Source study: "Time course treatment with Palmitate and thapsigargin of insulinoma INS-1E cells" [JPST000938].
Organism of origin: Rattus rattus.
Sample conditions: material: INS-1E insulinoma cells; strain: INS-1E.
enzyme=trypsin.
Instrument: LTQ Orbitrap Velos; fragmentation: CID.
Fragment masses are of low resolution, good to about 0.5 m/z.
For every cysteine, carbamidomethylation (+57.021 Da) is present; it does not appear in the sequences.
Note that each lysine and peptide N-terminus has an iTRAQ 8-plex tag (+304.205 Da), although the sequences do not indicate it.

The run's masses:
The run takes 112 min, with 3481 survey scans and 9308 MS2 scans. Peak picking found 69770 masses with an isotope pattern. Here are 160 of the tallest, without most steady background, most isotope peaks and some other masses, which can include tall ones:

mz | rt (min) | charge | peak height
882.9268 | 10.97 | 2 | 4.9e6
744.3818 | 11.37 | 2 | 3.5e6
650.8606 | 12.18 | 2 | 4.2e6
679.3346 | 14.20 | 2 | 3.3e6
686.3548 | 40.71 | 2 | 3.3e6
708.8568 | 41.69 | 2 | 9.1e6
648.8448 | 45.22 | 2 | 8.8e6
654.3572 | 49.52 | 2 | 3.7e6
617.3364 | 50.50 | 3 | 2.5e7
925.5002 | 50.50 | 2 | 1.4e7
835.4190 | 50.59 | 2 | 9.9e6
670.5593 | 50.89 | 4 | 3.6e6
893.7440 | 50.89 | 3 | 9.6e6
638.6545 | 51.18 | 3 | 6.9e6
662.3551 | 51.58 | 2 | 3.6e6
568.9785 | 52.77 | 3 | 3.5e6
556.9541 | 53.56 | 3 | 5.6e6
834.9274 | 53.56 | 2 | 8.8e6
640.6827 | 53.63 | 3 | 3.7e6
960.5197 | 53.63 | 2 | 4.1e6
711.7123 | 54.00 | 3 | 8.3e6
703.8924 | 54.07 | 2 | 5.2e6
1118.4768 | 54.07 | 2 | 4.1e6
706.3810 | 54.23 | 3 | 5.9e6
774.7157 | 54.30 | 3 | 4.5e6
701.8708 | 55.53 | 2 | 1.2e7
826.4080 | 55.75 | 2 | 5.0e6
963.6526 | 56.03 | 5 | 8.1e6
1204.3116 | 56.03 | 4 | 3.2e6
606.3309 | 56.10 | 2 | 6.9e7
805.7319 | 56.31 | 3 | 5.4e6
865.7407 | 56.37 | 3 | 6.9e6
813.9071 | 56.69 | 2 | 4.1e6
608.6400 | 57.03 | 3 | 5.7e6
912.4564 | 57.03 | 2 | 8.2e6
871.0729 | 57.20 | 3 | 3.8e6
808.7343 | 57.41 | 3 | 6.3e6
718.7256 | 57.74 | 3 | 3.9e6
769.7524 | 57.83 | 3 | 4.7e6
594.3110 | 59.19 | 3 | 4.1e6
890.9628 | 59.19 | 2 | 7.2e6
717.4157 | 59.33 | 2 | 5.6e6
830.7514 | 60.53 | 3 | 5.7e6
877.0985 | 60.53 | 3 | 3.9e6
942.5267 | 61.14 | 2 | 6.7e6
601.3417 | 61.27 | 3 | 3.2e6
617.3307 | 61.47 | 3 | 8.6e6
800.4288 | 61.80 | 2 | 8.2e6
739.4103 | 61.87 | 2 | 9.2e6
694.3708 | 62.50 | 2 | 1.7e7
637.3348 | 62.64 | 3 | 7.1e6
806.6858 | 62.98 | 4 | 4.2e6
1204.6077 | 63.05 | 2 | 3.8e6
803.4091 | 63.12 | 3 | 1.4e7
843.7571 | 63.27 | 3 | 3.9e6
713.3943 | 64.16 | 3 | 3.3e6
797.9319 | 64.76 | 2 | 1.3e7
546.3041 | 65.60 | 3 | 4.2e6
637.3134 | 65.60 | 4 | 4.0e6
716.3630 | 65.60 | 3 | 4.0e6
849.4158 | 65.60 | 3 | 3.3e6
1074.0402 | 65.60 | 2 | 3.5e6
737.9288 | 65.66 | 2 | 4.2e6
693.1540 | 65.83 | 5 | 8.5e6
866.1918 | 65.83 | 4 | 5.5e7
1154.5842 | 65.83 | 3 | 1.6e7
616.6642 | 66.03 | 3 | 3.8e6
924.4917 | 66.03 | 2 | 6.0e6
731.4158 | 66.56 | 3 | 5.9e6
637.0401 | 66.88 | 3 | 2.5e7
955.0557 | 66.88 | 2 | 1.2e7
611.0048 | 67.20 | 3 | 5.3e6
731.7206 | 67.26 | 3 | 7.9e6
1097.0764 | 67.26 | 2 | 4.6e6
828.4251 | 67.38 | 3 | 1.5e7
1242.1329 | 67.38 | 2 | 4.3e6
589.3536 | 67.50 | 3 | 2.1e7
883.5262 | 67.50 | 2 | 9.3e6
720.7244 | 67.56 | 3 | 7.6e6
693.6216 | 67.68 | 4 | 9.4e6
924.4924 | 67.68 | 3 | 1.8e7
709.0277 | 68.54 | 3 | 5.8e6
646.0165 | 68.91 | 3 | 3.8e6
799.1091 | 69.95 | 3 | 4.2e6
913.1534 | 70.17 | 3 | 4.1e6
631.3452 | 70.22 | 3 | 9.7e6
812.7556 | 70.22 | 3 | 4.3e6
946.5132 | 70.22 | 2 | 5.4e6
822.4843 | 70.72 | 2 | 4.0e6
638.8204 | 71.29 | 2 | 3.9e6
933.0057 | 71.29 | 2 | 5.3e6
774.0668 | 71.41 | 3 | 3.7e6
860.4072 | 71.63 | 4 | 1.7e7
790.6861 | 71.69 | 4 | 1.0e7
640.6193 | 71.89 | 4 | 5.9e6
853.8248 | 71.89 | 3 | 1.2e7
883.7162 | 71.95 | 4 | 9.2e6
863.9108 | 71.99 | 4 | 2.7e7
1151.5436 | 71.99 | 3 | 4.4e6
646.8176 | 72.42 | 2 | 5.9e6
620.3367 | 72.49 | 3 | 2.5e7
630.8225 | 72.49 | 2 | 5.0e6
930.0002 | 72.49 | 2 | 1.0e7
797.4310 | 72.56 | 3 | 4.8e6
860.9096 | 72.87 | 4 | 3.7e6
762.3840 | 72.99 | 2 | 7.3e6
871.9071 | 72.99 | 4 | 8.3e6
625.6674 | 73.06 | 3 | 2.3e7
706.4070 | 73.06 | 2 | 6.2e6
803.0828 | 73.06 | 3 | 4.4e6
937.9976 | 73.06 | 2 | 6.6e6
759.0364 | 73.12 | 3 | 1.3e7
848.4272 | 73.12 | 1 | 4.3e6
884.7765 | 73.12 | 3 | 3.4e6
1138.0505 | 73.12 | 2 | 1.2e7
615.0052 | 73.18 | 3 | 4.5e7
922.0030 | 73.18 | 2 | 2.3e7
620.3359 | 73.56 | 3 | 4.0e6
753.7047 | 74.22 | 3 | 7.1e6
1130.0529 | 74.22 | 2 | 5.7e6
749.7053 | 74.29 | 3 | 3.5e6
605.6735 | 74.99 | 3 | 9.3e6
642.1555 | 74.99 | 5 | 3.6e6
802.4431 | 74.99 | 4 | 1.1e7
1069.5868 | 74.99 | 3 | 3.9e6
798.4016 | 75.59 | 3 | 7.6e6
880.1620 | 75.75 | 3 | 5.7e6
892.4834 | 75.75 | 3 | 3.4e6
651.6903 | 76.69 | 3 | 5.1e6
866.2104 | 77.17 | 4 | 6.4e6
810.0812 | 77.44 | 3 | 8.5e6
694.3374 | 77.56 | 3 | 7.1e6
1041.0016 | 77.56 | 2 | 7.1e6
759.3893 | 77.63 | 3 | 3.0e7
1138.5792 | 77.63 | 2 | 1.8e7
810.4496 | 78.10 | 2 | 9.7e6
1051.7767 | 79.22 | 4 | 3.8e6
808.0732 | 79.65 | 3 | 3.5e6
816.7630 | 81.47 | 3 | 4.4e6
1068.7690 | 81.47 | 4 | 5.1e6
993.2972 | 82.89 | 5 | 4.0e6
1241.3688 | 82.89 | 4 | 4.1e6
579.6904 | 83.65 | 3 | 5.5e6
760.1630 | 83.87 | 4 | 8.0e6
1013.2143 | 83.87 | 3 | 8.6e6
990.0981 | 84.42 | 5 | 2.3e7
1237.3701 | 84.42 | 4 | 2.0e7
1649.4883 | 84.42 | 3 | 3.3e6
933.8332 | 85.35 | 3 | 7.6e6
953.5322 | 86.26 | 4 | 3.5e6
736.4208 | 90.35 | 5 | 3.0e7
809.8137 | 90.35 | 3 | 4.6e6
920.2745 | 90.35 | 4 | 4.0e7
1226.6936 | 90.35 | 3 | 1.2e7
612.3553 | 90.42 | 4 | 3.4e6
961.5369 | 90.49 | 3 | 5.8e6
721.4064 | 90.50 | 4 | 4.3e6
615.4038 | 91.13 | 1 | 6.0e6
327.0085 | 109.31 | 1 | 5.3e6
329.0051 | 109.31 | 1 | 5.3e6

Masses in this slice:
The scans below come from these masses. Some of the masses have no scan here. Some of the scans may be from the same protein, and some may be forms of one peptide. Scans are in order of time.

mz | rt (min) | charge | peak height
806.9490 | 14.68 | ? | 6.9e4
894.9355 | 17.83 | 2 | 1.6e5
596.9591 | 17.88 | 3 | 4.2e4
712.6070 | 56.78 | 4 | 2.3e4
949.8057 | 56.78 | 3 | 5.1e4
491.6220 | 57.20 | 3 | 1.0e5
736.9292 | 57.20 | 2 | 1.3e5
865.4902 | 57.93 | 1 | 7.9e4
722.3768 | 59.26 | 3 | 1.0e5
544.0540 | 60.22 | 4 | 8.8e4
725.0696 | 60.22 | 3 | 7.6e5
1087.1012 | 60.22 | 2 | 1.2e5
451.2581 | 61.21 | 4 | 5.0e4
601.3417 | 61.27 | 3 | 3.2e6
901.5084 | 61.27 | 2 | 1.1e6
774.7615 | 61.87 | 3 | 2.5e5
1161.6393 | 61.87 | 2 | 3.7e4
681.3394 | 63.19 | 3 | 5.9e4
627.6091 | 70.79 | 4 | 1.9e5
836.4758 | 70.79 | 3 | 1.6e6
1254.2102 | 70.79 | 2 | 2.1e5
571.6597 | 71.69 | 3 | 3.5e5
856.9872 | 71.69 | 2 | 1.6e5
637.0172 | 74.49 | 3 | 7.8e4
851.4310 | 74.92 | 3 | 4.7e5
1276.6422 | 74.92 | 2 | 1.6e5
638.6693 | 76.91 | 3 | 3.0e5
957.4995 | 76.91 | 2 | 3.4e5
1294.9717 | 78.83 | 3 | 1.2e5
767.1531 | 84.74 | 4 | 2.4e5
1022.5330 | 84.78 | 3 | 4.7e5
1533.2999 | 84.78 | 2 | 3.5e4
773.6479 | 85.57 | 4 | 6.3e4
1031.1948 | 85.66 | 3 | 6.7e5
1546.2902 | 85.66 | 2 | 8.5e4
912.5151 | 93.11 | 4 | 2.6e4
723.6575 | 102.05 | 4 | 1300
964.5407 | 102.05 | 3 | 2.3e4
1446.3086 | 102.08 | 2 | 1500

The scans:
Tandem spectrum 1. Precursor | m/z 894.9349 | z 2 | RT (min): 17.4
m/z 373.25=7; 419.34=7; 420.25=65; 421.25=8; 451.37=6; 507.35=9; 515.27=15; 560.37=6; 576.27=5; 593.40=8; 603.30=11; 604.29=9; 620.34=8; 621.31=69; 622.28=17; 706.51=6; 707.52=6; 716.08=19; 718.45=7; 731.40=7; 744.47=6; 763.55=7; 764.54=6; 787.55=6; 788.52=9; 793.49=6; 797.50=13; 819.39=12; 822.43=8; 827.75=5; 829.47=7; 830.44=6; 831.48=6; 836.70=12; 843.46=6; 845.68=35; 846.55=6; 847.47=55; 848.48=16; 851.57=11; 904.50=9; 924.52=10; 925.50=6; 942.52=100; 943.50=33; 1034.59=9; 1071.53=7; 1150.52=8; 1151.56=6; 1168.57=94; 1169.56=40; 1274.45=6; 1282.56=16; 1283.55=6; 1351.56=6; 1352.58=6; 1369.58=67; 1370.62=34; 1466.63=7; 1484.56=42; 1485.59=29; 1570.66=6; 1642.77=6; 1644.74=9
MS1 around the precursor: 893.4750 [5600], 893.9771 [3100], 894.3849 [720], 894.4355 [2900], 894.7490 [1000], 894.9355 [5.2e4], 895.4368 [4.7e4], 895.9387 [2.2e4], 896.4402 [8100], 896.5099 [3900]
Explained peaks:
m/z 515.27: y5
m/z 731.40: y7
m/z 788.52: y8
m/z 942.52: y10
m/z 1071.53: y11
m/z 1168.57: y12
m/z 1282.56: y13
m/z 1369.58: y14
m/z 420.25: b1
m/z 507.35: b2
m/z 621.31: b3
m/z 718.45: b4
m/z 847.47: b5
m/z 904.50: b6
m/z 1274.45: b10
m/z 716.08: b11++
m/z 836.70: b14++
m/z 924.52: y10-H2O
m/z 1150.52: y12-H2O
m/z 1351.56: y14-H2O
m/z 1352.58: y14-NH3
m/z 603.30: b3-H2O
m/z 829.47: b5-H2O
m/z 593.40: a3
m/z 819.39: a5
m/z 421.25: b1 isotope
m/z 622.28: b3 isotope
m/z 848.48: b5 isotope
m/z 943.50: y10 isotope
m/z 1169.56: y12 isotope
m/z 1283.55: y13 isotope
m/z 1370.62: y14 isotope
Plausible peptides:
1) DSNPEGPGSERGPSV, secure, 99%
From: U5 small nuclear ribonucleoprotein TSSC4 (Tssc4, Q5XIB1, Rattus norvegicus)

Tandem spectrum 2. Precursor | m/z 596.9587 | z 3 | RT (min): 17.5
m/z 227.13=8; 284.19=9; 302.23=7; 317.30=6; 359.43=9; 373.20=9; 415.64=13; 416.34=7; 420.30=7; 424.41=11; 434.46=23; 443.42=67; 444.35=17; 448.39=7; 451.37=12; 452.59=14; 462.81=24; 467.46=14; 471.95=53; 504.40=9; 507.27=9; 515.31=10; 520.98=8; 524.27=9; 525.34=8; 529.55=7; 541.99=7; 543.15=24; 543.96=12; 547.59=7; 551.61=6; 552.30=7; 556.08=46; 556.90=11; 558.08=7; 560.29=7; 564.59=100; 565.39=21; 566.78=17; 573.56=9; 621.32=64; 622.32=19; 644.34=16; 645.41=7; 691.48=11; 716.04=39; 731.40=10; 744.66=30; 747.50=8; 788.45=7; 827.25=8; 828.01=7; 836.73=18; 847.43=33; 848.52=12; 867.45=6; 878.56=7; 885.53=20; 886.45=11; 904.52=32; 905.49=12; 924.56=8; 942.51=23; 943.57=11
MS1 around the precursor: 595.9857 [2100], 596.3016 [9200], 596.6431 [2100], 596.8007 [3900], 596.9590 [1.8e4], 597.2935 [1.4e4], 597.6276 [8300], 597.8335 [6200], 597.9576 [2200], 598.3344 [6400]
Same neutral mass as scan 1, in a different charge state and at about the same time. Shared peaks include that scan's b5, b6, b11++, b14++, y5, y7, y8 and y10.
Explained peaks:
m/z 302.23: y3
m/z 515.31: y5
m/z 644.34: y6
m/z 731.40: y7
m/z 788.45: y8
m/z 885.53: y9
m/z 443.42: y9++
m/z 942.51: y10
m/z 471.95: y10++
m/z 420.30: b1
m/z 507.27: b2
m/z 621.32: b3
m/z 847.43: b5
m/z 904.52: b6
m/z 573.56: b9++
m/z 716.04: b11++
m/z 744.66: b12++
m/z 836.73: b14++
m/z 284.19: y3-H2O
m/z 867.45: y9-H2O
m/z 924.56: y10-H2O
m/z 520.98: b8-H2O++
m/z 564.59: b9-H2O++
m/z 622.32: b3 isotope
m/z 645.41: y6 isotope
m/z 848.52: b5 isotope
m/z 905.49: b6 isotope
m/z 943.57: y10 isotope
Plausible peptides:
1) DSNPEGPGSERGPSV, secure, 99%
From: U5 small nuclear ribonucleoprotein TSSC4 (Tssc4, Q5XIB1, Rattus norvegicus)

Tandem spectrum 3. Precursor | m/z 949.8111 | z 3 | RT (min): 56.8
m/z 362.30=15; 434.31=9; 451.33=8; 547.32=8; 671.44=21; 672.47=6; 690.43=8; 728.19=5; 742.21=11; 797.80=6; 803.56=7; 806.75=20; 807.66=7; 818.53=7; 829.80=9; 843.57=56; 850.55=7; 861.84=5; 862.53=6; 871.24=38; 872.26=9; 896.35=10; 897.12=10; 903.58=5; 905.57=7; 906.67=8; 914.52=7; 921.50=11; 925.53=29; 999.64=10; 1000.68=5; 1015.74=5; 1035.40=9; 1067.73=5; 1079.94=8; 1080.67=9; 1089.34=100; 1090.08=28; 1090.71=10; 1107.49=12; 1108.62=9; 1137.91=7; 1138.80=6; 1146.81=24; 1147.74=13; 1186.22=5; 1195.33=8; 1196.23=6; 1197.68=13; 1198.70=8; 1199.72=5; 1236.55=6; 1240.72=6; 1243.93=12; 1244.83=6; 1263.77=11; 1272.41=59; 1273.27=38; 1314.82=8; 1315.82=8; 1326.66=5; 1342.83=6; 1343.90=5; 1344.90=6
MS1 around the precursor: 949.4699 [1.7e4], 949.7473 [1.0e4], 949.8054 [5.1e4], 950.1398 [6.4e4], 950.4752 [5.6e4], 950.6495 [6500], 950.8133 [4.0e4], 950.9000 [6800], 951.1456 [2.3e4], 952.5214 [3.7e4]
Explained peaks:
m/z 690.43: y8
m/z 803.56: y9
m/z 999.64: y11
m/z 1197.68: y13
m/z 1326.66: y14
m/z 742.21: y15++
m/z 806.75: y16++
m/z 871.24: y17++
m/z 1015.74: y20++
m/z 1089.34: y21++
m/z 1146.81: y22++
m/z 1195.33: y23++
m/z 1243.93: y24++
m/z 829.80: y24+++
m/z 362.30: b1
m/z 671.44: b4
m/z 818.53: b5
m/z 905.57: b6
m/z 1107.49: b8
m/z 1236.55: b9
m/z 1186.22: y23-H2O++
m/z 1079.94: b17++ or y21-H2O++
m/z 1000.68: y11 isotope
m/z 1108.62: b8 isotope
m/z 1198.70: y13 isotope
Plausible peptides:
1) GPPDFSSDEEREPTPVLGSGASVGR, probable, 90%
From: Solute carrier family 25 member 3 (Tmpo, A0A8I6AFR4, Rattus norvegicus)

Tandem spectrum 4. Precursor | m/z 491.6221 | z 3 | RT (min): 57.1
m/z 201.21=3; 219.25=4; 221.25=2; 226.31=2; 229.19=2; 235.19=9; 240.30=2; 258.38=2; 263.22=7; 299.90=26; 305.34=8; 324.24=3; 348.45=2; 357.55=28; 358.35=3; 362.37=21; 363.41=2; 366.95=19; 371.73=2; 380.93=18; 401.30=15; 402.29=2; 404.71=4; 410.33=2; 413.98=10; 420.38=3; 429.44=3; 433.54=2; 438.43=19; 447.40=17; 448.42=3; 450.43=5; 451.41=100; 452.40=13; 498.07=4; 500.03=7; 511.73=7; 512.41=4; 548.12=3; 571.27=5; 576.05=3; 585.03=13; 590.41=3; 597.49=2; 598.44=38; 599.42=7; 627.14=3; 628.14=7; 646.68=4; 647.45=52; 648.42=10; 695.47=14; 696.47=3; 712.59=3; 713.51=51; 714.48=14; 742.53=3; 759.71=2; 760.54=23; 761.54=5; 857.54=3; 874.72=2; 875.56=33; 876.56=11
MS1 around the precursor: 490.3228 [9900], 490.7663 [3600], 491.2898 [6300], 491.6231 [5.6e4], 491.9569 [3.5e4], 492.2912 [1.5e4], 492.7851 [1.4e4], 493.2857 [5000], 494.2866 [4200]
Explained peaks:
m/z 451.41: y1
m/z 598.44: y2
m/z 299.90: y2++
m/z 713.51: y3
m/z 357.55: y3++
m/z 413.98: y4++
m/z 590.41: b3
m/z 647.45: b4
m/z 324.24: b4++
m/z 760.54: b5
m/z 380.93: b5++
m/z 875.56: b6
m/z 438.43: b6++
m/z 695.47: y3-H2O
m/z 742.53: b5-H2O
m/z 857.54: b6-H2O
m/z 452.40: y1 isotope
m/z 599.42: y2 isotope
m/z 648.42: b4 isotope
m/z 714.48: y3 isotope
m/z 761.54: b5 isotope
m/z 876.56: b6 isotope
Plausible peptides:
1) ITAGLDM[+15.9949]K, secure, 98%
From: T-complex protein 1 subunit beta (Cct2, Q5XIM9, Rattus norvegicus)

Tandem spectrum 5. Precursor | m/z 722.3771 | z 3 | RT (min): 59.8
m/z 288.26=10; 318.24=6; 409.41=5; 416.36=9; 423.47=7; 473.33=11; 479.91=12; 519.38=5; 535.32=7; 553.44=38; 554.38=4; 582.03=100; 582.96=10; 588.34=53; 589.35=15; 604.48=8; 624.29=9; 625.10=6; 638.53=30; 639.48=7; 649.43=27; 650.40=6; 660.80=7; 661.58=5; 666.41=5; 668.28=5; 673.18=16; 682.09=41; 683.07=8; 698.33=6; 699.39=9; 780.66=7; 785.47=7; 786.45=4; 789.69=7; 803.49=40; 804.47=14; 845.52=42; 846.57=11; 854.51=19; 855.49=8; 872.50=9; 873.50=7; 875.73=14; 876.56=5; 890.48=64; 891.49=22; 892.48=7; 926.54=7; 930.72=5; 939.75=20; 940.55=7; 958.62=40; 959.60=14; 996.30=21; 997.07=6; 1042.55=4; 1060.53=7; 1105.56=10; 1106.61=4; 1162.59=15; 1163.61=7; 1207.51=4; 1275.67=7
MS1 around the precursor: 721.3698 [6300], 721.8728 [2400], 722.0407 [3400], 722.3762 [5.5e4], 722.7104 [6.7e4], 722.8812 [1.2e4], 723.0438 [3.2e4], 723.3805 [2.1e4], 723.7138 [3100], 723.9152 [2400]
Explained peaks:
m/z 288.26: y2
m/z 416.36: y3
m/z 473.33: y4
m/z 588.34: y5
m/z 803.49: y7
m/z 890.48: y8
m/z 1060.53: y10
m/z 1207.51: y11
m/z 604.48: y11++
m/z 660.80: y12++
m/z 535.32: b2
m/z 649.43: b3
m/z 845.52: b5
m/z 958.62: b6
m/z 479.91: b6++
m/z 1105.56: b7
m/z 553.44: b7++
m/z 1162.59: b8
m/z 582.03: b8++
m/z 1275.67: b9
m/z 638.53: b9++
m/z 682.09: b10++
m/z 789.69: b12++
m/z 875.73: b14++
m/z 939.75: b15++
m/z 996.30: b16++
m/z 698.33: y6-H2O
m/z 699.39: y6-NH3
m/z 785.47: y7-H2O
m/z 1042.55: y10-H2O
m/z 673.18: b10-H2O++
m/z 589.35: y5 isotope
m/z 650.40: b3 isotope
m/z 804.47: y7 isotope
m/z 846.57: b5 isotope
m/z 891.49: y8 isotope
m/z 959.60: b6 isotope
m/z 1106.61: b7 isotope
m/z 1163.61: b8 isotope
Plausible peptides:
1) TENPVIM[+15.9949]GLSSQN[+0.9840]GQLR, secure, 98%
From: Probable ATP-dependent RNA helicase DDX6 (Ddx6, D3ZD73, Rattus norvegicus)

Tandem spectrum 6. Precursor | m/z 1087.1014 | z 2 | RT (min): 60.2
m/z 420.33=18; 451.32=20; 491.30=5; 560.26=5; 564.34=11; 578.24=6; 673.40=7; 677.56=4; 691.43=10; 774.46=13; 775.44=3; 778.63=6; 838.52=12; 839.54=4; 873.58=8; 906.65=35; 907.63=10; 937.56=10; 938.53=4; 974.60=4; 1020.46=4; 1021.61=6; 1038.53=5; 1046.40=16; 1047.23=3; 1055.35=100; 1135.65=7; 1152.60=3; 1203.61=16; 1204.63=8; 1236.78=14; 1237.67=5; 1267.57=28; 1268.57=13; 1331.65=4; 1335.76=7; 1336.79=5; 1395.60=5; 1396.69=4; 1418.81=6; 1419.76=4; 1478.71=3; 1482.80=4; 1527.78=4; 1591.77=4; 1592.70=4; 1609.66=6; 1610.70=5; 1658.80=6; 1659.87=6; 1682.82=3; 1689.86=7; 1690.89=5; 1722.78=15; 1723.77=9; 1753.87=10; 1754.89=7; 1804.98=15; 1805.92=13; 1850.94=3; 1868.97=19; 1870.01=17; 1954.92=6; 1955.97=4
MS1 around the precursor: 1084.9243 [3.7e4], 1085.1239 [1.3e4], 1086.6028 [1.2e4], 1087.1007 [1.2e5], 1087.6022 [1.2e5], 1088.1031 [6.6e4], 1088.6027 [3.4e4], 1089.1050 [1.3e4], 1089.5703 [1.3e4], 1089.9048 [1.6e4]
Explained peaks:
m/z 451.32: y1
m/z 564.34: y2
m/z 677.56: y3
m/z 778.63: y4
m/z 906.65: y6
m/z 1021.61: y7
m/z 1236.78: y9
m/z 1335.76: y10
m/z 1482.80: y11
m/z 1682.82: y13
m/z 1753.87: y14
m/z 420.33: b1
m/z 491.30: b2
m/z 578.24: b3
m/z 691.43: b4
m/z 838.52: b5
m/z 937.56: b6
m/z 1038.53: b7
m/z 1152.60: b8
m/z 1267.57: b9
m/z 1395.60: b11
m/z 1609.66: b13
m/z 1722.78: b14
m/z 560.26: b3-H2O
m/z 673.40: b4-H2O
m/z 1020.46: b7-H2O
m/z 1478.71: b12-H2O
m/z 1591.77: b13-H2O
m/z 839.54: b5 isotope
m/z 907.63: y6 isotope
m/z 938.53: b6 isotope
m/z 1237.67: y9 isotope
m/z 1268.57: b9 isotope
m/z 1336.79: y10 isotope
m/z 1396.69: b11 isotope
m/z 1610.70: b13 isotope
m/z 1723.77: b14 isotope
m/z 1754.89: y14 isotope
Plausible peptides:
1) DASLM[+15.9949]VTNDGATILK, secure, 99%
From: T-complex protein 1 subunit beta (Cct2, Q5XIM9, Rattus norvegicus)

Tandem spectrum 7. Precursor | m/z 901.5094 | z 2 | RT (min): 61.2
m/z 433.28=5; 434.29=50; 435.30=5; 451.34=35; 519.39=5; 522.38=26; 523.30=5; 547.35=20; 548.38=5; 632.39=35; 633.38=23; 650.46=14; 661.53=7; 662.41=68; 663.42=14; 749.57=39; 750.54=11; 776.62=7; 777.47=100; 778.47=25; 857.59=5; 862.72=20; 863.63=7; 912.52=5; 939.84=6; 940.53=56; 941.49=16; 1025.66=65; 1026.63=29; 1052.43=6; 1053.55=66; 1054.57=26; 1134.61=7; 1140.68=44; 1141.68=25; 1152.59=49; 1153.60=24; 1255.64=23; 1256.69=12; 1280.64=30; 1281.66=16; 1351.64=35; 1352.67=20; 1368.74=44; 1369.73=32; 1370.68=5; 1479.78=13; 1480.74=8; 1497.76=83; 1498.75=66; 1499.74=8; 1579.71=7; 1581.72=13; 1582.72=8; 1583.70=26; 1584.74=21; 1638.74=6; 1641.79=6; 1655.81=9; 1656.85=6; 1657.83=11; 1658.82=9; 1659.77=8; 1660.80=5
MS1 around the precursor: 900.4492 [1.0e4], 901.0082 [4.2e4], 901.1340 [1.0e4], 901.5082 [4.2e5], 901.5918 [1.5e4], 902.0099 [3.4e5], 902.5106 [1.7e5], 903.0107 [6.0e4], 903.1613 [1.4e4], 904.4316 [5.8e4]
Explained peaks:
m/z 451.34: y1
m/z 522.38: y2
m/z 650.46: y3
m/z 749.57: y4
m/z 862.72: y5
m/z 1025.66: y6
m/z 1140.68: y7
m/z 1255.64: y8
m/z 1368.74: y9
m/z 434.29: b1
m/z 547.35: b2
m/z 662.41: b3
m/z 777.47: b4
m/z 940.53: b5
m/z 1053.55: b6
m/z 1152.59: b7
m/z 1280.64: b8
m/z 1351.64: b9
m/z 433.28: y1-H2O
m/z 632.39: y3-H2O
m/z 1134.61: b7-H2O
m/z 519.39: a2
m/z 912.52: a5
m/z 435.30: b1 isotope
m/z 523.30: y2 isotope
m/z 548.38: b2 isotope
m/z 663.42: b3 isotope
m/z 750.54: y4 isotope
m/z 778.47: b4 isotope
m/z 863.63: y5 isotope
m/z 941.49: b5 isotope
m/z 1026.63: y6 isotope
m/z 1054.57: b6 isotope
m/z 1141.68: y7 isotope
m/z 1153.60: b7 isotope
m/z 1256.69: y8 isotope
m/z 1281.66: b8 isotope
m/z 1352.67: b9 isotope
m/z 1369.73: y9 isotope
Plausible peptides:
1) EIDDYIVQAK, secure, 99%
From: Receptor accessory protein 3 (Reep3, A0A8I5ZZG2, Rattus norvegicus)

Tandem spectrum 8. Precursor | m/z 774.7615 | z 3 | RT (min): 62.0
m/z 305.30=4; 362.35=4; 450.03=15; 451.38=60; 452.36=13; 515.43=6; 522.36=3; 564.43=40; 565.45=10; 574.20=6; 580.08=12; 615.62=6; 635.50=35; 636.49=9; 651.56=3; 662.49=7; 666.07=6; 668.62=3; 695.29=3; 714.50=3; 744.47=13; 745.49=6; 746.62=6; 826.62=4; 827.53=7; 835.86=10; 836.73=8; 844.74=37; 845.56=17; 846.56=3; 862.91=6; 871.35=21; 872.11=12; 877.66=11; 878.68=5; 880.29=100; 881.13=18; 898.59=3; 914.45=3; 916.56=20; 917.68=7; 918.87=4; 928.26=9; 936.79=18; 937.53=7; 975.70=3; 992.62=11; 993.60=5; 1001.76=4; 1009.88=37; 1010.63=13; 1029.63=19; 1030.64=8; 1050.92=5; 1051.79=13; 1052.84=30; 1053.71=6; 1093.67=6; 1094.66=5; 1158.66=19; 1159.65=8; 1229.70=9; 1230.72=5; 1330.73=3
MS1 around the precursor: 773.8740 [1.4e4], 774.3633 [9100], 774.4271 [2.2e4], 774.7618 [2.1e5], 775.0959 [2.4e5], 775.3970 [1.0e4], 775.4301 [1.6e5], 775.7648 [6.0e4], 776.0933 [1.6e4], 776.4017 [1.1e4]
Explained peaks:
m/z 451.38: y1
m/z 564.43: y2
m/z 635.50: y3
m/z 877.66: y5
m/z 992.62: y6
m/z 1093.67: y7
m/z 362.35: b1
m/z 744.47: b5
m/z 916.56: b7
m/z 1029.63: b8
m/z 515.43: b8++
m/z 1158.66: b9
m/z 580.08: b9++
m/z 1229.70: b10
m/z 615.62: b10++
m/z 1330.73: b11
m/z 666.07: b11++
m/z 844.74: b14++
m/z 880.29: b15++
m/z 936.79: b16++
m/z 827.53: b6-H2O
m/z 898.59: b7-H2O
m/z 714.50: b12-H2O++
m/z 452.36: y1 isotope
m/z 565.45: y2 isotope
m/z 636.49: y3 isotope
m/z 878.68: y5 isotope
m/z 917.68: b7 isotope
m/z 993.60: y6 isotope
m/z 1030.64: b8 isotope
m/z 1094.66: y7 isotope
m/z 1159.65: b9 isotope
m/z 1230.72: b10 isotope
Plausible peptides:
1) GPDGLTALEATDNQAIK, secure, 99%
From: Myotrophin (Mtpn, P62775, Rattus norvegicus)

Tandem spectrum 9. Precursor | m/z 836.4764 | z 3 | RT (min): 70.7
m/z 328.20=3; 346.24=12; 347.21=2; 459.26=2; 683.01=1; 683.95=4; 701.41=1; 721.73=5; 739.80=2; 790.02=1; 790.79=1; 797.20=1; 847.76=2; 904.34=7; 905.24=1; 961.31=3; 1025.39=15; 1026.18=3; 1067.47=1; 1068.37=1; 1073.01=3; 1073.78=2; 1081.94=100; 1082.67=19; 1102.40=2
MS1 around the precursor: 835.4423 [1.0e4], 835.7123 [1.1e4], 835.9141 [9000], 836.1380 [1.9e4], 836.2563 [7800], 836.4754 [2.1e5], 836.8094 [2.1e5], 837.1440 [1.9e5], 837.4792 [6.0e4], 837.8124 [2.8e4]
Explained peaks:
m/z 346.24: y3
m/z 847.76: b10++
m/z 904.34: b11++
m/z 961.31: b12++
m/z 1025.39: b13++
m/z 1081.94: b14++
m/z 328.20: y3-H2O
Plausible peptides:
1) AILNDTKLTDINQLPET, secure, 99%
From: Rab GTPase-binding effector protein 1 (Rabep1, O35550, Rattus norvegicus)

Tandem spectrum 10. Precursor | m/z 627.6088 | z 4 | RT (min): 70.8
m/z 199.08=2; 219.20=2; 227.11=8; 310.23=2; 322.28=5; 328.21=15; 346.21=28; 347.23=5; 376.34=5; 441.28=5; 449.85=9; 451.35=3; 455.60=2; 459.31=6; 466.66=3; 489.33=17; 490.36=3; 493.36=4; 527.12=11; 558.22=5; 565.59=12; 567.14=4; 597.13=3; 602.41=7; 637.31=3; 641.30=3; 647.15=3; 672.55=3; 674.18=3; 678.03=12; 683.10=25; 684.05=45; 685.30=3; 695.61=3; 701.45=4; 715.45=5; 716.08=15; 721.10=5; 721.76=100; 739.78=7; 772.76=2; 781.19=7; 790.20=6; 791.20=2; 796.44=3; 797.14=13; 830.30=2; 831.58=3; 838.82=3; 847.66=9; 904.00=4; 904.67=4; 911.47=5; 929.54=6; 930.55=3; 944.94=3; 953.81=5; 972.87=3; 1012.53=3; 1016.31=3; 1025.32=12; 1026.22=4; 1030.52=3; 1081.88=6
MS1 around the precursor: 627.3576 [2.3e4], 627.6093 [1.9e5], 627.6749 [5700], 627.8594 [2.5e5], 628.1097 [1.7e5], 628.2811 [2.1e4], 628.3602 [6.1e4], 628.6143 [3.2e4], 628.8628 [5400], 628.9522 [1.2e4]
Same neutral mass as scan 9, at another charge and at about the same time. Shared peaks include scan 9's b10++, b13++, b14++ and y3.
Explained peaks:
m/z 346.21: y3
m/z 459.31: y4
m/z 701.45: y6
m/z 929.54: y8
m/z 1030.52: y9
m/z 376.34: b1
m/z 489.33: b2
m/z 602.41: b3
m/z 831.58: b5
m/z 683.10: b7++
m/z 790.20: b9++
m/z 847.66: b10++
m/z 1025.32: b13++
m/z 1081.88: b14++
m/z 328.21: y3-H2O
m/z 441.28: y4-H2O
m/z 796.44: y7-H2O
m/z 911.47: y8-H2O
m/z 1012.53: y9-H2O
m/z 490.36: b2 isotope
m/z 930.55: y8 isotope
Plausible peptides:
1) AILNDTKLTDINQLPET, secure, 99%
From: Rab GTPase-binding effector protein 1 (Rabep1, O35550, Rattus norvegicus)

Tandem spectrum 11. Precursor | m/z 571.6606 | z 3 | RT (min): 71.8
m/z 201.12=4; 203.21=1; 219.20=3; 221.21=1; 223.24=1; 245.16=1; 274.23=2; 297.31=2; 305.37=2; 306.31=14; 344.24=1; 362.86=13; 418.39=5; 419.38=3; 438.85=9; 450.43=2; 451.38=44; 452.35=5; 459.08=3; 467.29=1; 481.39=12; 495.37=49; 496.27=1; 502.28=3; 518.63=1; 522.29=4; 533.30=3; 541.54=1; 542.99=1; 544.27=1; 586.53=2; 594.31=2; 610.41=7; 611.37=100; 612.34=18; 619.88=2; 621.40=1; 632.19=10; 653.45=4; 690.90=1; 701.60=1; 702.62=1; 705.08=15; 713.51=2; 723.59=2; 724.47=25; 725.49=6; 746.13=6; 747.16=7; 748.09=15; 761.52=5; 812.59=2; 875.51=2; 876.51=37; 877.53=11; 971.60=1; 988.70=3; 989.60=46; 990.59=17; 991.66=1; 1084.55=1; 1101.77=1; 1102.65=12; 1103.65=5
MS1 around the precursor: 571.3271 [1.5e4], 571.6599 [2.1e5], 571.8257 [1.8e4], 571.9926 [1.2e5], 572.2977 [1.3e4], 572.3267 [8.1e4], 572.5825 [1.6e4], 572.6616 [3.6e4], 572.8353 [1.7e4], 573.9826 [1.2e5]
Explained peaks:
m/z 451.38: y1
m/z 611.37: y2
m/z 306.31: y2++
m/z 724.47: y3
m/z 362.86: y3++
m/z 418.39: b1
m/z 533.30: b2
m/z 761.52: b4
m/z 876.51: b5
m/z 438.85: b5++
m/z 989.60: b6
m/z 495.37: b6++
m/z 1102.65: b7
m/z 632.19: b8++
m/z 594.31: y2-NH3
m/z 452.35: y1 isotope
m/z 612.34: y2 isotope
m/z 725.49: y3 isotope
m/z 877.53: b5 isotope
m/z 990.59: b6 isotope
m/z 1103.65: b7 isotope
Plausible peptides:
1) IDVEDILCK, secure, 99%
From: TBC1 domain family member 15 (Tbc1d15, A6IGK4, Rattus norvegicus)

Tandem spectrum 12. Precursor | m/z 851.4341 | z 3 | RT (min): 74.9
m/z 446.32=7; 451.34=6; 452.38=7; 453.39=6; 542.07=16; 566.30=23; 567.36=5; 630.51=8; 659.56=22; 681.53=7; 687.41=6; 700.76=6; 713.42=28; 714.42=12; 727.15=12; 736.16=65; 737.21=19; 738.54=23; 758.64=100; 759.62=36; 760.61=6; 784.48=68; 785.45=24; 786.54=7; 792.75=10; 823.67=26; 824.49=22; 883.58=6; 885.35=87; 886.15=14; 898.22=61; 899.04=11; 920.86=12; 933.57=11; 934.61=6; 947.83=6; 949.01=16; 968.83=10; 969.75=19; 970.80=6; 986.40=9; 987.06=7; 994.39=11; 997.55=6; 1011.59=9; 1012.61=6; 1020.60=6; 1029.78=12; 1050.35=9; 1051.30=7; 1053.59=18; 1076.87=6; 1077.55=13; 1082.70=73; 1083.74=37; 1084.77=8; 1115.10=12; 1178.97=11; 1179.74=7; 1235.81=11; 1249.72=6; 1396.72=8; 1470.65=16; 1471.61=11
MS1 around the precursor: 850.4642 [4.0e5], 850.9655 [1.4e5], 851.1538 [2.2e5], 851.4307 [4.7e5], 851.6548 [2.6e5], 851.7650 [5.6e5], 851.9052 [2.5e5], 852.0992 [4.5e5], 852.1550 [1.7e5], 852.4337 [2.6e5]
Explained peaks:
m/z 451.34: y3
m/z 566.30: y4
m/z 713.42: y5
m/z 784.48: y6
m/z 883.58: y7
m/z 997.55: y8
m/z 687.41: y11++
m/z 1470.65: y12
m/z 736.16: y12++
m/z 792.75: y13++
m/z 898.22: y15++
m/z 947.83: y16++
m/z 659.56: b4
m/z 758.64: b5
m/z 969.75: b7
m/z 1082.70: b8
m/z 542.07: b8++
m/z 885.35: b14++
m/z 920.86: b15++
m/z 994.39: b16++
m/z 727.15: y12-H2O++
m/z 567.36: y4 isotope
m/z 714.42: y5 isotope
m/z 759.62: b5 isotope
m/z 785.45: y6 isotope
m/z 970.80: b7 isotope
m/z 1083.74: b8 isotope
m/z 1471.61: y12 isotope
Plausible peptides:
1) ALGIVPNLPCTDNVAFDM[+15.9949]ER, probable, 90%
From: E3 ubiquitin-protein ligase RNF130 (Rnf130, Q6Y290, Rattus norvegicus)

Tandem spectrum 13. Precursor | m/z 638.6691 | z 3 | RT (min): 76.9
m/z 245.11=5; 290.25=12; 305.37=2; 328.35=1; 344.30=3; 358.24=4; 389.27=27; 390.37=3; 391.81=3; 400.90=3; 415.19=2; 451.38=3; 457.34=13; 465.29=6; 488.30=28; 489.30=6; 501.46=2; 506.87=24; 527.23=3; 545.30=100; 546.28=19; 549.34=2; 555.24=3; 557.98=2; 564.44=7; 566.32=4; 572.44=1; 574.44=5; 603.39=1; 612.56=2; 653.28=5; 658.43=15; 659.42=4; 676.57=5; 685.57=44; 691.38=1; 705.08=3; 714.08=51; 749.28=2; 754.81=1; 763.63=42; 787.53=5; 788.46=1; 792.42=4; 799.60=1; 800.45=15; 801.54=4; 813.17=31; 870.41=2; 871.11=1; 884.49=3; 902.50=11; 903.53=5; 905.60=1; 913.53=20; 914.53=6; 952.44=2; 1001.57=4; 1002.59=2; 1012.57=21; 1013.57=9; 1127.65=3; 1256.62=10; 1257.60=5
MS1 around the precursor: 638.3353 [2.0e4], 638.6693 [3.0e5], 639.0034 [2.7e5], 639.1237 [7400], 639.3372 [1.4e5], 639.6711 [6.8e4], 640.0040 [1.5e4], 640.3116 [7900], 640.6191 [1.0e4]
Explained peaks:
m/z 290.25: y2
m/z 389.27: y3
m/z 488.30: y4
m/z 545.30: y5
m/z 658.43: y6
m/z 787.53: y7
m/z 902.50: y8
m/z 1001.57: y9
m/z 501.46: y9++
m/z 465.29: b1
m/z 566.32: b2
m/z 653.28: b3
m/z 800.45: b4
m/z 913.53: b5
m/z 457.34: b5++
m/z 1012.57: b6
m/z 506.87: b6++
m/z 1127.65: b7
m/z 564.44: b7++
m/z 1256.62: b8
m/z 685.57: b9++
m/z 714.08: b10++
m/z 763.63: b11++
m/z 813.17: b12++
m/z 884.49: y8-H2O
m/z 676.57: b9-H2O++
m/z 705.08: b10-H2O++
m/z 390.37: y3 isotope
m/z 489.30: y4 isotope
m/z 546.28: y5 isotope
m/z 659.42: y6 isotope
m/z 788.46: y7 isotope
m/z 801.54: b4 isotope
m/z 903.53: y8 isotope
m/z 914.53: b5 isotope
m/z 1002.59: y9 isotope
m/z 1013.57: b6 isotope
m/z 1257.60: b8 isotope
Plausible peptides:
1) CTSFLVDELGVVDR, secure, 99%
From: Mitofusin-2 (Mfn2, Q8R500, Rattus norvegicus)

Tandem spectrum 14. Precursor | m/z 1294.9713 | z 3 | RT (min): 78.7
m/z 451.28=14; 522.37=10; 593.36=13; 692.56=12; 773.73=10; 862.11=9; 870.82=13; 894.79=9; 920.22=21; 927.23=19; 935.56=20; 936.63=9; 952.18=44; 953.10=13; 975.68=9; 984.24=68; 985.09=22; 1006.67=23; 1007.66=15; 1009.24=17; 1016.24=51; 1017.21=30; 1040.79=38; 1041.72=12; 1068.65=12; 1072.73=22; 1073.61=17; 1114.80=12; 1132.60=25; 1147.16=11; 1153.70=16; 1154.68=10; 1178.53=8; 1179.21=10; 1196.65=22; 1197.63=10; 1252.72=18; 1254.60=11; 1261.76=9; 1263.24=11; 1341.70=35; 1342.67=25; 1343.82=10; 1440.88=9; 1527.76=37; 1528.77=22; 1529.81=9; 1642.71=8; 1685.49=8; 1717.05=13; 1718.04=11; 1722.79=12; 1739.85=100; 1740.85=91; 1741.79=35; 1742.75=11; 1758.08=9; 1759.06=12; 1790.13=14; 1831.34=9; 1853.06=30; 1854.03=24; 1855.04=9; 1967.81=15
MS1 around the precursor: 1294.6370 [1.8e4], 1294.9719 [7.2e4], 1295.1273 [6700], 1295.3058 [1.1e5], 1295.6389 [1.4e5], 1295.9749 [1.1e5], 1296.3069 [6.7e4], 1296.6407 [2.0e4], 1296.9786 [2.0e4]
Explained peaks:
m/z 451.28: y1
m/z 522.37: y2
m/z 593.36: y3
m/z 692.56: y4
m/z 935.56: y6
m/z 1006.67: y7
m/z 1153.70: y8
m/z 1254.60: y9
m/z 1341.70: y10
m/z 1440.88: y11
m/z 1527.76: y12
m/z 1642.71: y13
m/z 1739.85: y14
m/z 870.82: y14++
m/z 1853.06: y15
m/z 927.23: y15++
m/z 984.24: y16++
m/z 1196.65: b7
m/z 1016.24: b14++
m/z 1072.73: b15++
m/z 1717.05: b28++
m/z 975.68: y16-H2O++
m/z 1178.53: b17++ or b7-H2O
m/z 936.63: y6 isotope
m/z 1007.66: y7 isotope
m/z 1154.68: y8 isotope
m/z 1197.63: b7 isotope
m/z 1342.67: y10 isotope
m/z 1528.77: y12 isotope
m/z 1740.85: y14 isotope
m/z 1854.03: y15 isotope
Plausible peptides:
1) LMNRVM[+31.9898]DESM[+15.9949]NLEDIPDSVSTFANEVAAK, uncertain, 50%
2) LM[+15.9949]NRVMDESM[+31.9898]NLEDIPDSVSTFANEVAAK, outside chance, 20%
3) LM[+15.9949]NRVM[+31.9898]DESMNLEDIPDSVSTFANEVAAK, outside chance, 15%
4) other, outside chance, 15%
The site of the modification is ambiguous.
From: A-kinase anchor protein SPHKAP (Sphkap, P0C6C0, Rattus norvegicus)

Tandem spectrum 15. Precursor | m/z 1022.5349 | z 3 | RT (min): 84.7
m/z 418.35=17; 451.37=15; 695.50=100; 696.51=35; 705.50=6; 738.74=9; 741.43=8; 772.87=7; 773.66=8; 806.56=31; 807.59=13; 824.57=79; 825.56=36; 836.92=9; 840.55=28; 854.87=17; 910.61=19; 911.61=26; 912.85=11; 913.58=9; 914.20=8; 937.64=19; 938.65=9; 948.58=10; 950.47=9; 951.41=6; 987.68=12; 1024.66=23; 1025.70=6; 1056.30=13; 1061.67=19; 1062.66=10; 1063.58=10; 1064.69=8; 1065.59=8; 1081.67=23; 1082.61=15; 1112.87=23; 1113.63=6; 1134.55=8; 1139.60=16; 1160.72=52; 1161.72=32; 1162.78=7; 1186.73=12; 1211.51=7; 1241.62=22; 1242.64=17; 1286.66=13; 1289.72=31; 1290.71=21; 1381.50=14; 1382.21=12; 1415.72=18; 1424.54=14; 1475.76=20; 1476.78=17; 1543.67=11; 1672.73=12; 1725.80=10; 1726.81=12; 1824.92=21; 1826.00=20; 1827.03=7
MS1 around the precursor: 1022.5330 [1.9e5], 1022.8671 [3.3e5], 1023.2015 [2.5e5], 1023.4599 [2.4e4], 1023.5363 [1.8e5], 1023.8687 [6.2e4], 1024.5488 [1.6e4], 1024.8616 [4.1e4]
Explained peaks:
m/z 451.37: y1
m/z 695.50: y3
m/z 824.57: y4
m/z 937.64: y5
m/z 1024.66: y6
m/z 1081.67: y7
m/z 1241.62: y8
m/z 418.35: b1
m/z 705.50: b4
m/z 948.58: b6
m/z 1061.67: b7
m/z 1160.72: b8
m/z 1289.72: b9
m/z 1475.76: b11
m/z 738.74: b11++
m/z 1725.80: b13
m/z 1824.92: b14
m/z 806.56: y4-H2O
m/z 1063.58: y7-H2O
m/z 772.87: b12-H2O++
m/z 1056.30: b17-H2O++
m/z 1112.87: b18-H2O++
m/z 696.51: y3 isotope
m/z 807.59: y4-H2O isotope
m/z 825.56: y4 isotope
m/z 938.65: y5 isotope
m/z 1025.70: y6 isotope
m/z 1062.66: b7 isotope
m/z 1064.69: y7-H2O isotope
m/z 1082.61: y7 isotope
m/z 1161.72: b8 isotope
m/z 1242.64: y8 isotope
m/z 1290.71: b9 isotope
m/z 1476.78: b11 isotope
m/z 1726.81: b13 isotope
m/z 1826.00: b14 isotope
Plausible peptides:
1) ISSLDQLVEGESYVCGSIEPFK, secure, 99%
From: Serine/threonine-protein kinase DCLK1 (Dclk1, A0A8I5ZWQ8, Rattus norvegicus)

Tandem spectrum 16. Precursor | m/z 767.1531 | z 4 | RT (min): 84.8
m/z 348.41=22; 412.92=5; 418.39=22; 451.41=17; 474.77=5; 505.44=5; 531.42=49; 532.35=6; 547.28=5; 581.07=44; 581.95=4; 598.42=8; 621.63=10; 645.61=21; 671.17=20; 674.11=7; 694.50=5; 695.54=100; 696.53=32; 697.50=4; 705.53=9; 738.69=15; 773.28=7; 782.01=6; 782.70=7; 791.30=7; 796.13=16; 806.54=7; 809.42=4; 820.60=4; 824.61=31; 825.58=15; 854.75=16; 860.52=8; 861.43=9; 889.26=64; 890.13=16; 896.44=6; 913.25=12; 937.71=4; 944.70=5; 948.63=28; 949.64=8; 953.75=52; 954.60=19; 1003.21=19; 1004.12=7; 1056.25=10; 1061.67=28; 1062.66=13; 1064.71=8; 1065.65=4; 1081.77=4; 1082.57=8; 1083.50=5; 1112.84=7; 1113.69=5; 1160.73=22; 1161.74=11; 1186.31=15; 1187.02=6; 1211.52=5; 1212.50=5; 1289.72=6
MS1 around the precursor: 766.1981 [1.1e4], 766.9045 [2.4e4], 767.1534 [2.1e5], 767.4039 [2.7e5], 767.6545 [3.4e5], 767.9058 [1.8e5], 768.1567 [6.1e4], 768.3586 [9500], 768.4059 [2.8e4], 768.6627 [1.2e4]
The same neutral mass as scan 15, at another charge and at about the same time. Recurring here: scan 15's b8, b9, b11++, y1, y3, y4, y5 and y7.
Explained peaks:
m/z 451.41: y1
m/z 598.42: y2
m/z 695.54: y3
m/z 348.41: y3++
m/z 824.61: y4
m/z 412.92: y4++
m/z 937.71: y5
m/z 1081.77: y7
m/z 621.63: y8++
m/z 671.17: y9++
m/z 796.13: y11++
m/z 860.52: y12++
m/z 889.26: y13++
m/z 953.75: y14++
m/z 1003.21: y15++
m/z 418.39: b1
m/z 505.44: b2
m/z 705.53: b4
m/z 820.60: b5
m/z 948.63: b6
m/z 1061.67: b7
m/z 531.42: b7++
m/z 1160.73: b8
m/z 581.07: b8++
m/z 1289.72: b9
m/z 645.61: b9++
m/z 738.69: b11++
m/z 782.01: b12++
m/z 913.25: b14++
m/z 1186.31: b19++
m/z 806.54: y4-H2O
m/z 1064.71: y7-NH3
m/z 854.75: b13-H2O++
m/z 1056.25: b17-H2O++
m/z 1112.84: b18-H2O++
m/z 696.53: y3 isotope
m/z 825.58: y4 isotope
m/z 949.64: b6 isotope
m/z 1062.66: b7 isotope
m/z 1065.65: y7-NH3 isotope
m/z 1161.74: b8 isotope
Plausible peptides:
1) ISSLDQLVEGESYVCGSIEPFK, secure, 99%
From: Serine/threonine-protein kinase DCLK1 (Dclk1, A0A8I5ZWQ8, Rattus norvegicus)

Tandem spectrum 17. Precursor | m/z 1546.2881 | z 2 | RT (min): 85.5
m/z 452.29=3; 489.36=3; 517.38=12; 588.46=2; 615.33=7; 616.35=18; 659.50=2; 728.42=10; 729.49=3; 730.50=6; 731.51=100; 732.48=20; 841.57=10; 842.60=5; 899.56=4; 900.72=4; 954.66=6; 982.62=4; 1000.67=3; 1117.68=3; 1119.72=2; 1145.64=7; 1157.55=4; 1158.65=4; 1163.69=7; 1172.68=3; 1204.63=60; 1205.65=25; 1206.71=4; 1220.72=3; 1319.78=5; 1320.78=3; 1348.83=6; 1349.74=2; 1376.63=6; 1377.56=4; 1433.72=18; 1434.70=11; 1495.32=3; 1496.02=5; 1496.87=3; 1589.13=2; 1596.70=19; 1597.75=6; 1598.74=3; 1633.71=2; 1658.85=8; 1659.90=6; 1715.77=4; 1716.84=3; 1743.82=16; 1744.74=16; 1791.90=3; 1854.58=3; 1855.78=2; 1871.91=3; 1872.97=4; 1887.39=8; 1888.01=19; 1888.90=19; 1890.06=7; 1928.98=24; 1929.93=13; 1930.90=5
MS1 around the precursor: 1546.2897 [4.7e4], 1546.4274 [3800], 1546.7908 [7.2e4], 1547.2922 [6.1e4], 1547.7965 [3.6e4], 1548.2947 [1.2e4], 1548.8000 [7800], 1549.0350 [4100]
Explained peaks:
m/z 452.29: y3
m/z 615.33: y4
m/z 728.42: y5
m/z 841.57: y6
m/z 954.66: y7
m/z 1117.68: y8
m/z 1204.63: y9
m/z 1319.78: y10
m/z 1376.63: y11
m/z 1433.72: y12
m/z 1596.70: y13
m/z 1743.82: y14
m/z 1871.91: y15
m/z 1928.98: y16
m/z 517.38: b2
m/z 616.35: b3
m/z 731.51: b4
m/z 899.56: b6
m/z 1000.67: b7
m/z 1163.69: b8
m/z 1220.72: b9
m/z 1348.83: b10
m/z 1658.85: b12
m/z 1715.77: b13
m/z 1888.01: b15
m/z 982.62: b7-H2O
m/z 1145.64: b8-H2O
m/z 489.36: a2
m/z 588.46: a3
m/z 729.49: y5 isotope
m/z 732.48: b4 isotope
m/z 842.60: y6 isotope
m/z 1205.65: y9 isotope
m/z 1349.74: b10 isotope
m/z 1377.56: y11 isotope
m/z 1434.70: y12 isotope
m/z 1597.75: y13 isotope
m/z 1659.90: b12 isotope
m/z 1716.84: b13 isotope
m/z 1744.74: y14 isotope
m/z 1872.97: y15 isotope
m/z 1888.90: b15 isotope
m/z 1929.93: y16 isotope
Plausible peptides:
1) VLVDPATYGQFYGGDSYIILYNYR, secure, 99%
From: Gelsolin (Gsn, Q68FP1, Rattus norvegicus)

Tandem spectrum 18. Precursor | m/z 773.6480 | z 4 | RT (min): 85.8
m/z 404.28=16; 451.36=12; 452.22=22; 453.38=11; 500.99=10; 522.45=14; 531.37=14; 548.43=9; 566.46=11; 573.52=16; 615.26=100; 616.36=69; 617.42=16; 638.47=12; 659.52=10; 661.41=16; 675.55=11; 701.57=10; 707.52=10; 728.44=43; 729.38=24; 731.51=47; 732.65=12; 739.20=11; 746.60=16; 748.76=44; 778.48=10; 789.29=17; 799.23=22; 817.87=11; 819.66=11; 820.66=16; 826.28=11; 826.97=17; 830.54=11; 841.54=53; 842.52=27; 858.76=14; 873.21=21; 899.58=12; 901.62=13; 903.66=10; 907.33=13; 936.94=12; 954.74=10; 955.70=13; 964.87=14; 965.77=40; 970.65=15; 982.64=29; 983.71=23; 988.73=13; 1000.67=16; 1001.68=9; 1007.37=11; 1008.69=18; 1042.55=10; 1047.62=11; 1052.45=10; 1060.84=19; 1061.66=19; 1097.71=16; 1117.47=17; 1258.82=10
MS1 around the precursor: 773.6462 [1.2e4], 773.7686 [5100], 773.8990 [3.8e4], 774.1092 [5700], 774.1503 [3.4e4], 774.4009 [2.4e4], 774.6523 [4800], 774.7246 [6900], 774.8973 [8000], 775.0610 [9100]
The same neutral mass as scan 17, at another charge and at about the same time. The peaks in common include scan 17's b4, b6, b7, y3, y4, y5, y6 and y7.
Explained peaks:
m/z 452.22: y3
m/z 615.26: y4
m/z 728.44: y5
m/z 841.54: y6
m/z 954.74: y7
m/z 799.23: y13++
m/z 404.28: b1
m/z 731.51: b4
m/z 899.58: b6
m/z 1000.67: b7
m/z 748.76: b11++
m/z 858.76: b13++
m/z 982.64: b7-H2O
m/z 1117.47: y8 or b18-H2O++
m/z 729.38: y5 isotope
m/z 732.65: b4 isotope
m/z 842.52: y6 isotope
m/z 983.71: b7-H2O isotope
m/z 1001.68: b7 isotope
Plausible peptides:
1) VLVDPATYGQFYGGDSYIILYNYR, secure, 99%
From: Gelsolin (Gsn, Q68FP1, Rattus norvegicus)

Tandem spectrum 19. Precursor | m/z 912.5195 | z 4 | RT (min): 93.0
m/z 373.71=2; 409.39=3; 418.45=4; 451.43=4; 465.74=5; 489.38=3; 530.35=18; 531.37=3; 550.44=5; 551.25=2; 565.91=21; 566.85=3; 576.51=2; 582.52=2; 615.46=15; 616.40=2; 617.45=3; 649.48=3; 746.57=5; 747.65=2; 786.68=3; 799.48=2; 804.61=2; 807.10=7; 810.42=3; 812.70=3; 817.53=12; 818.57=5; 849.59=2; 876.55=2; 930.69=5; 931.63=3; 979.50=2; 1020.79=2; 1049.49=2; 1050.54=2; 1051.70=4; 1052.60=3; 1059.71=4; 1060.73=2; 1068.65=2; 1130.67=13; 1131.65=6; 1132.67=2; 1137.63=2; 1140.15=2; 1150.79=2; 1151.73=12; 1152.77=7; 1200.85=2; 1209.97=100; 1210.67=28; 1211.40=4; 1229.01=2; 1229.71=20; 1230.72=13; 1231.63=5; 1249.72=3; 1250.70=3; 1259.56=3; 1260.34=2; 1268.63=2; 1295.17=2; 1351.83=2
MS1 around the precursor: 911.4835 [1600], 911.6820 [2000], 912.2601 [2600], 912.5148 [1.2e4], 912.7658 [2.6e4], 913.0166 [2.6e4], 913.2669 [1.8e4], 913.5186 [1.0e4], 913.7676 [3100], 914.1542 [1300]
Explained peaks:
m/z 451.43: y1
m/z 550.44: y2
m/z 649.48: y3
m/z 812.70: y4
m/z 1151.73: y7
m/z 576.51: y7++
m/z 1209.97: y19++
m/z 1259.56: y20++
m/z 418.45: b1
m/z 489.38: b2
m/z 617.45: b3
m/z 746.57: b4
m/z 817.53: b5
m/z 930.69: b6
m/z 1059.71: b7
m/z 530.35: b7++
m/z 1130.67: b8
m/z 565.91: b8++
m/z 1229.71: b9
m/z 615.46: b9++
m/z 551.25: y2 isotope
m/z 747.65: b4 isotope
m/z 818.57: b5 isotope
m/z 931.63: b6 isotope
m/z 1060.73: b7 isotope
m/z 1131.65: b8 isotope
m/z 1152.77: y7 isotope
m/z 1230.72: b9 isotope
Plausible peptides:
1) LAQEALEAVPQNEIEVVSASLPELYVVK, probable, 90%
From: Periodic tryptophan protein 2 homolog (Pwp2, D3ZV54, Rattus norvegicus)

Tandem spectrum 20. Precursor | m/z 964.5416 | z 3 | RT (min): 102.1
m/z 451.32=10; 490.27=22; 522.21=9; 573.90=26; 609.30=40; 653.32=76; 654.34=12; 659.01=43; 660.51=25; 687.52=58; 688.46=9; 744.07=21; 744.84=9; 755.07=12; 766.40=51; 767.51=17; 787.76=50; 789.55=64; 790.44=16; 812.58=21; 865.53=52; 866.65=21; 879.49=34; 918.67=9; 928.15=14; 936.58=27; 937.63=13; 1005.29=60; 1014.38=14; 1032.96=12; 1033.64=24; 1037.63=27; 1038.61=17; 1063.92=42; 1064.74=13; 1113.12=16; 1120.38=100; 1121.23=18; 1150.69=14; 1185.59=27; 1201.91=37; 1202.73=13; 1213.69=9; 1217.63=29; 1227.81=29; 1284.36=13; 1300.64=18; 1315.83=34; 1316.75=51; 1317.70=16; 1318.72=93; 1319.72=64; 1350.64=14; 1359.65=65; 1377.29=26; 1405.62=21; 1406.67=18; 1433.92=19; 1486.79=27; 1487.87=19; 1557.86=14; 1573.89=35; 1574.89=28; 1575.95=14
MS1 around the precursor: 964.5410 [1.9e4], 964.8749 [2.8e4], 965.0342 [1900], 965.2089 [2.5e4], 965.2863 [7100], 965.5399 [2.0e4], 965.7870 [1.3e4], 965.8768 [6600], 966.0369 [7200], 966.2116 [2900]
Explained peaks:
m/z 490.27: y4
m/z 653.32: y5
m/z 766.40: y6
m/z 865.53: y7
m/z 936.58: y8
m/z 1037.63: y9
m/z 1150.69: y10
m/z 1318.72: y12
m/z 1405.62: y13
m/z 660.51: b3
m/z 789.55: b4
m/z 1033.64: b6
m/z 1217.63: b8
m/z 1316.75: b9
m/z 659.01: b9++
m/z 687.52: b10++
m/z 1486.79: b11
m/z 744.07: b11++
m/z 1573.89: b12
m/z 787.76: b12++
m/z 928.15: b15++
m/z 1014.38: b17++
m/z 1063.92: b18++
m/z 1120.38: b19++
m/z 1201.91: b20++
m/z 1315.83: b22++
m/z 1359.65: b23++
m/z 1557.86: y15-H2O
m/z 1005.29: b17-H2O++
m/z 654.34: y5 isotope
m/z 767.51: y6 isotope
m/z 790.44: b4 isotope
m/z 866.65: y7 isotope
m/z 937.63: y8 isotope
m/z 1038.61: y9 isotope
m/z 1317.70: b9 isotope
m/z 1319.72: y12 isotope
m/z 1406.67: y13 isotope
m/z 1487.87: b11 isotope
m/z 1574.89: b12 isotope
Plausible peptides:
1) ELLEPM[+15.9949]LAVGLSPALTAVLYDLSR, secure, 99%
From: Serine/threonine-protein kinase mTOR (Mtor, P42346, Rattus norvegicus)

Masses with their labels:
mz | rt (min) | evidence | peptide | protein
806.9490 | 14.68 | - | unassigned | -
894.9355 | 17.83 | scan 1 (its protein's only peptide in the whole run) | DSNPEGPGSERGPSV | Tssc4 (rests on one peptide)
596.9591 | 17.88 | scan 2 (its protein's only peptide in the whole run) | DSNPEGPGSERGPSV | Tssc4 (rests on one peptide)
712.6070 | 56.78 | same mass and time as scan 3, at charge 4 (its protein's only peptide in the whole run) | GPPDFSSDEEREPTPVLGSGASVGR | Tmpo (rests on one peptide)
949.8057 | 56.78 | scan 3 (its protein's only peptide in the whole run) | GPPDFSSDEEREPTPVLGSGASVGR | Tmpo (rests on one peptide)
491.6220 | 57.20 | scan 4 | ITAGLDM[+15.9949]K | Cct2
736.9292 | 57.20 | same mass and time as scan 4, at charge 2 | ITAGLDM[+15.9949]K | Cct2
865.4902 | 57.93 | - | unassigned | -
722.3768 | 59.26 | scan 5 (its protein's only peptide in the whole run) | TENPVIM[+15.9949]GLSSQN[+0.9840]GQLR | Ddx6 (rests on one peptide)
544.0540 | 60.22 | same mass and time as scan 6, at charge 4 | DASLM[+15.9949]VTNDGATILK | Cct2
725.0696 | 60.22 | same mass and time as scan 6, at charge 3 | DASLM[+15.9949]VTNDGATILK | Cct2
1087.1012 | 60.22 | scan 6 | DASLM[+15.9949]VTNDGATILK | Cct2
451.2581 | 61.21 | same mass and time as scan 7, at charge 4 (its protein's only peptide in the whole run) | EIDDYIVQAK | Reep3 (rests on one peptide)
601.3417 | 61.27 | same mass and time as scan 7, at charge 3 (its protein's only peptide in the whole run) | EIDDYIVQAK | Reep3 (rests on one peptide)
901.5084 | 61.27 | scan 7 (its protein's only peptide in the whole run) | EIDDYIVQAK | Reep3 (rests on one peptide)
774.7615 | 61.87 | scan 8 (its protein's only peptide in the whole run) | GPDGLTALEATDNQAIK | Mtpn (rests on one peptide)
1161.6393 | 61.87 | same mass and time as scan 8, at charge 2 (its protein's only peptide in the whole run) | GPDGLTALEATDNQAIK | Mtpn (rests on one peptide)
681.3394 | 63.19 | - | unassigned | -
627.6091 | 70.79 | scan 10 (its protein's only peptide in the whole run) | AILNDTKLTDINQLPET | Rabep1 (rests on one peptide)
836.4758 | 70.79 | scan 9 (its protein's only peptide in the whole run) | AILNDTKLTDINQLPET | Rabep1 (rests on one peptide)
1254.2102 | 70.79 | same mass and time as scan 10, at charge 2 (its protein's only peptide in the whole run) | AILNDTKLTDINQLPET | Rabep1 (rests on one peptide)
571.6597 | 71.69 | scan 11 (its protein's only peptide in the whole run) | IDVEDILCK | Tbc1d15 (rests on one peptide)
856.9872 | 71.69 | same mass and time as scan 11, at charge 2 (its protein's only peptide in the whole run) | IDVEDILCK | Tbc1d15 (rests on one peptide)
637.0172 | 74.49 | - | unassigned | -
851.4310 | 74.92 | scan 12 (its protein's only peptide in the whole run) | ALGIVPNLPCTDNVAFDM[+15.9949]ER | Rnf130 (rests on one peptide)
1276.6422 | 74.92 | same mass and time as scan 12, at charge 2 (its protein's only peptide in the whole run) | ALGIVPNLPCTDNVAFDM[+15.9949]ER | Rnf130 (rests on one peptide)
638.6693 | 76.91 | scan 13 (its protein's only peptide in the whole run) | CTSFLVDELGVVDR | Mfn2 (rests on one peptide)
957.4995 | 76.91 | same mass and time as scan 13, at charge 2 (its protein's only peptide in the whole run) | CTSFLVDELGVVDR | Mfn2 (rests on one peptide)
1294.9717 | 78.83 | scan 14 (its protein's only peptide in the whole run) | LMNRVM[+31.9898]DESM[+15.9949]NLEDIPDSVSTFANEVAAK (site uncertain) | Sphkap (rests on one peptide)
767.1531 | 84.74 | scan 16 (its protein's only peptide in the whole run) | ISSLDQLVEGESYVCGSIEPFK | Dclk1 (rests on one peptide)
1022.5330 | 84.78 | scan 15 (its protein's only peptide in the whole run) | ISSLDQLVEGESYVCGSIEPFK | Dclk1 (rests on one peptide)
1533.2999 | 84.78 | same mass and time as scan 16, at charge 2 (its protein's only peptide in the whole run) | ISSLDQLVEGESYVCGSIEPFK | Dclk1 (rests on one peptide)
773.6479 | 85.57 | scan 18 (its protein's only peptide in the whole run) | VLVDPATYGQFYGGDSYIILYNYR | Gsn (rests on one peptide)
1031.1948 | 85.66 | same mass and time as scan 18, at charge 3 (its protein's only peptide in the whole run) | VLVDPATYGQFYGGDSYIILYNYR | Gsn (rests on one peptide)
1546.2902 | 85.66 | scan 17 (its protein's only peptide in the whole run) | VLVDPATYGQFYGGDSYIILYNYR | Gsn (rests on one peptide)
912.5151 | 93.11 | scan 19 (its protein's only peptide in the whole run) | LAQEALEAVPQNEIEVVSASLPELYVVK | Pwp2 (rests on one peptide)
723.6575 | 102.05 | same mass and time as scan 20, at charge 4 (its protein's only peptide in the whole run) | ELLEPM[+15.9949]LAVGLSPALTAVLYDLSR | Mtor (rests on one peptide)
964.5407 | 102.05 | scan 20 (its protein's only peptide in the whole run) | ELLEPM[+15.9949]LAVGLSPALTAVLYDLSR | Mtor (rests on one peptide)
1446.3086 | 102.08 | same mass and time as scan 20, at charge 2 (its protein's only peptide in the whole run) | ELLEPM[+15.9949]LAVGLSPALTAVLYDLSR | Mtor (rests on one peptide)

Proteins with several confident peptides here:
- Scans 4 and 6: 2 peptides of T-complex protein 1 subunit beta (Cct2, Q5XIM9, Rattus norvegicus). These scans cover residues 58-72 and 474-481 of its 535 residues.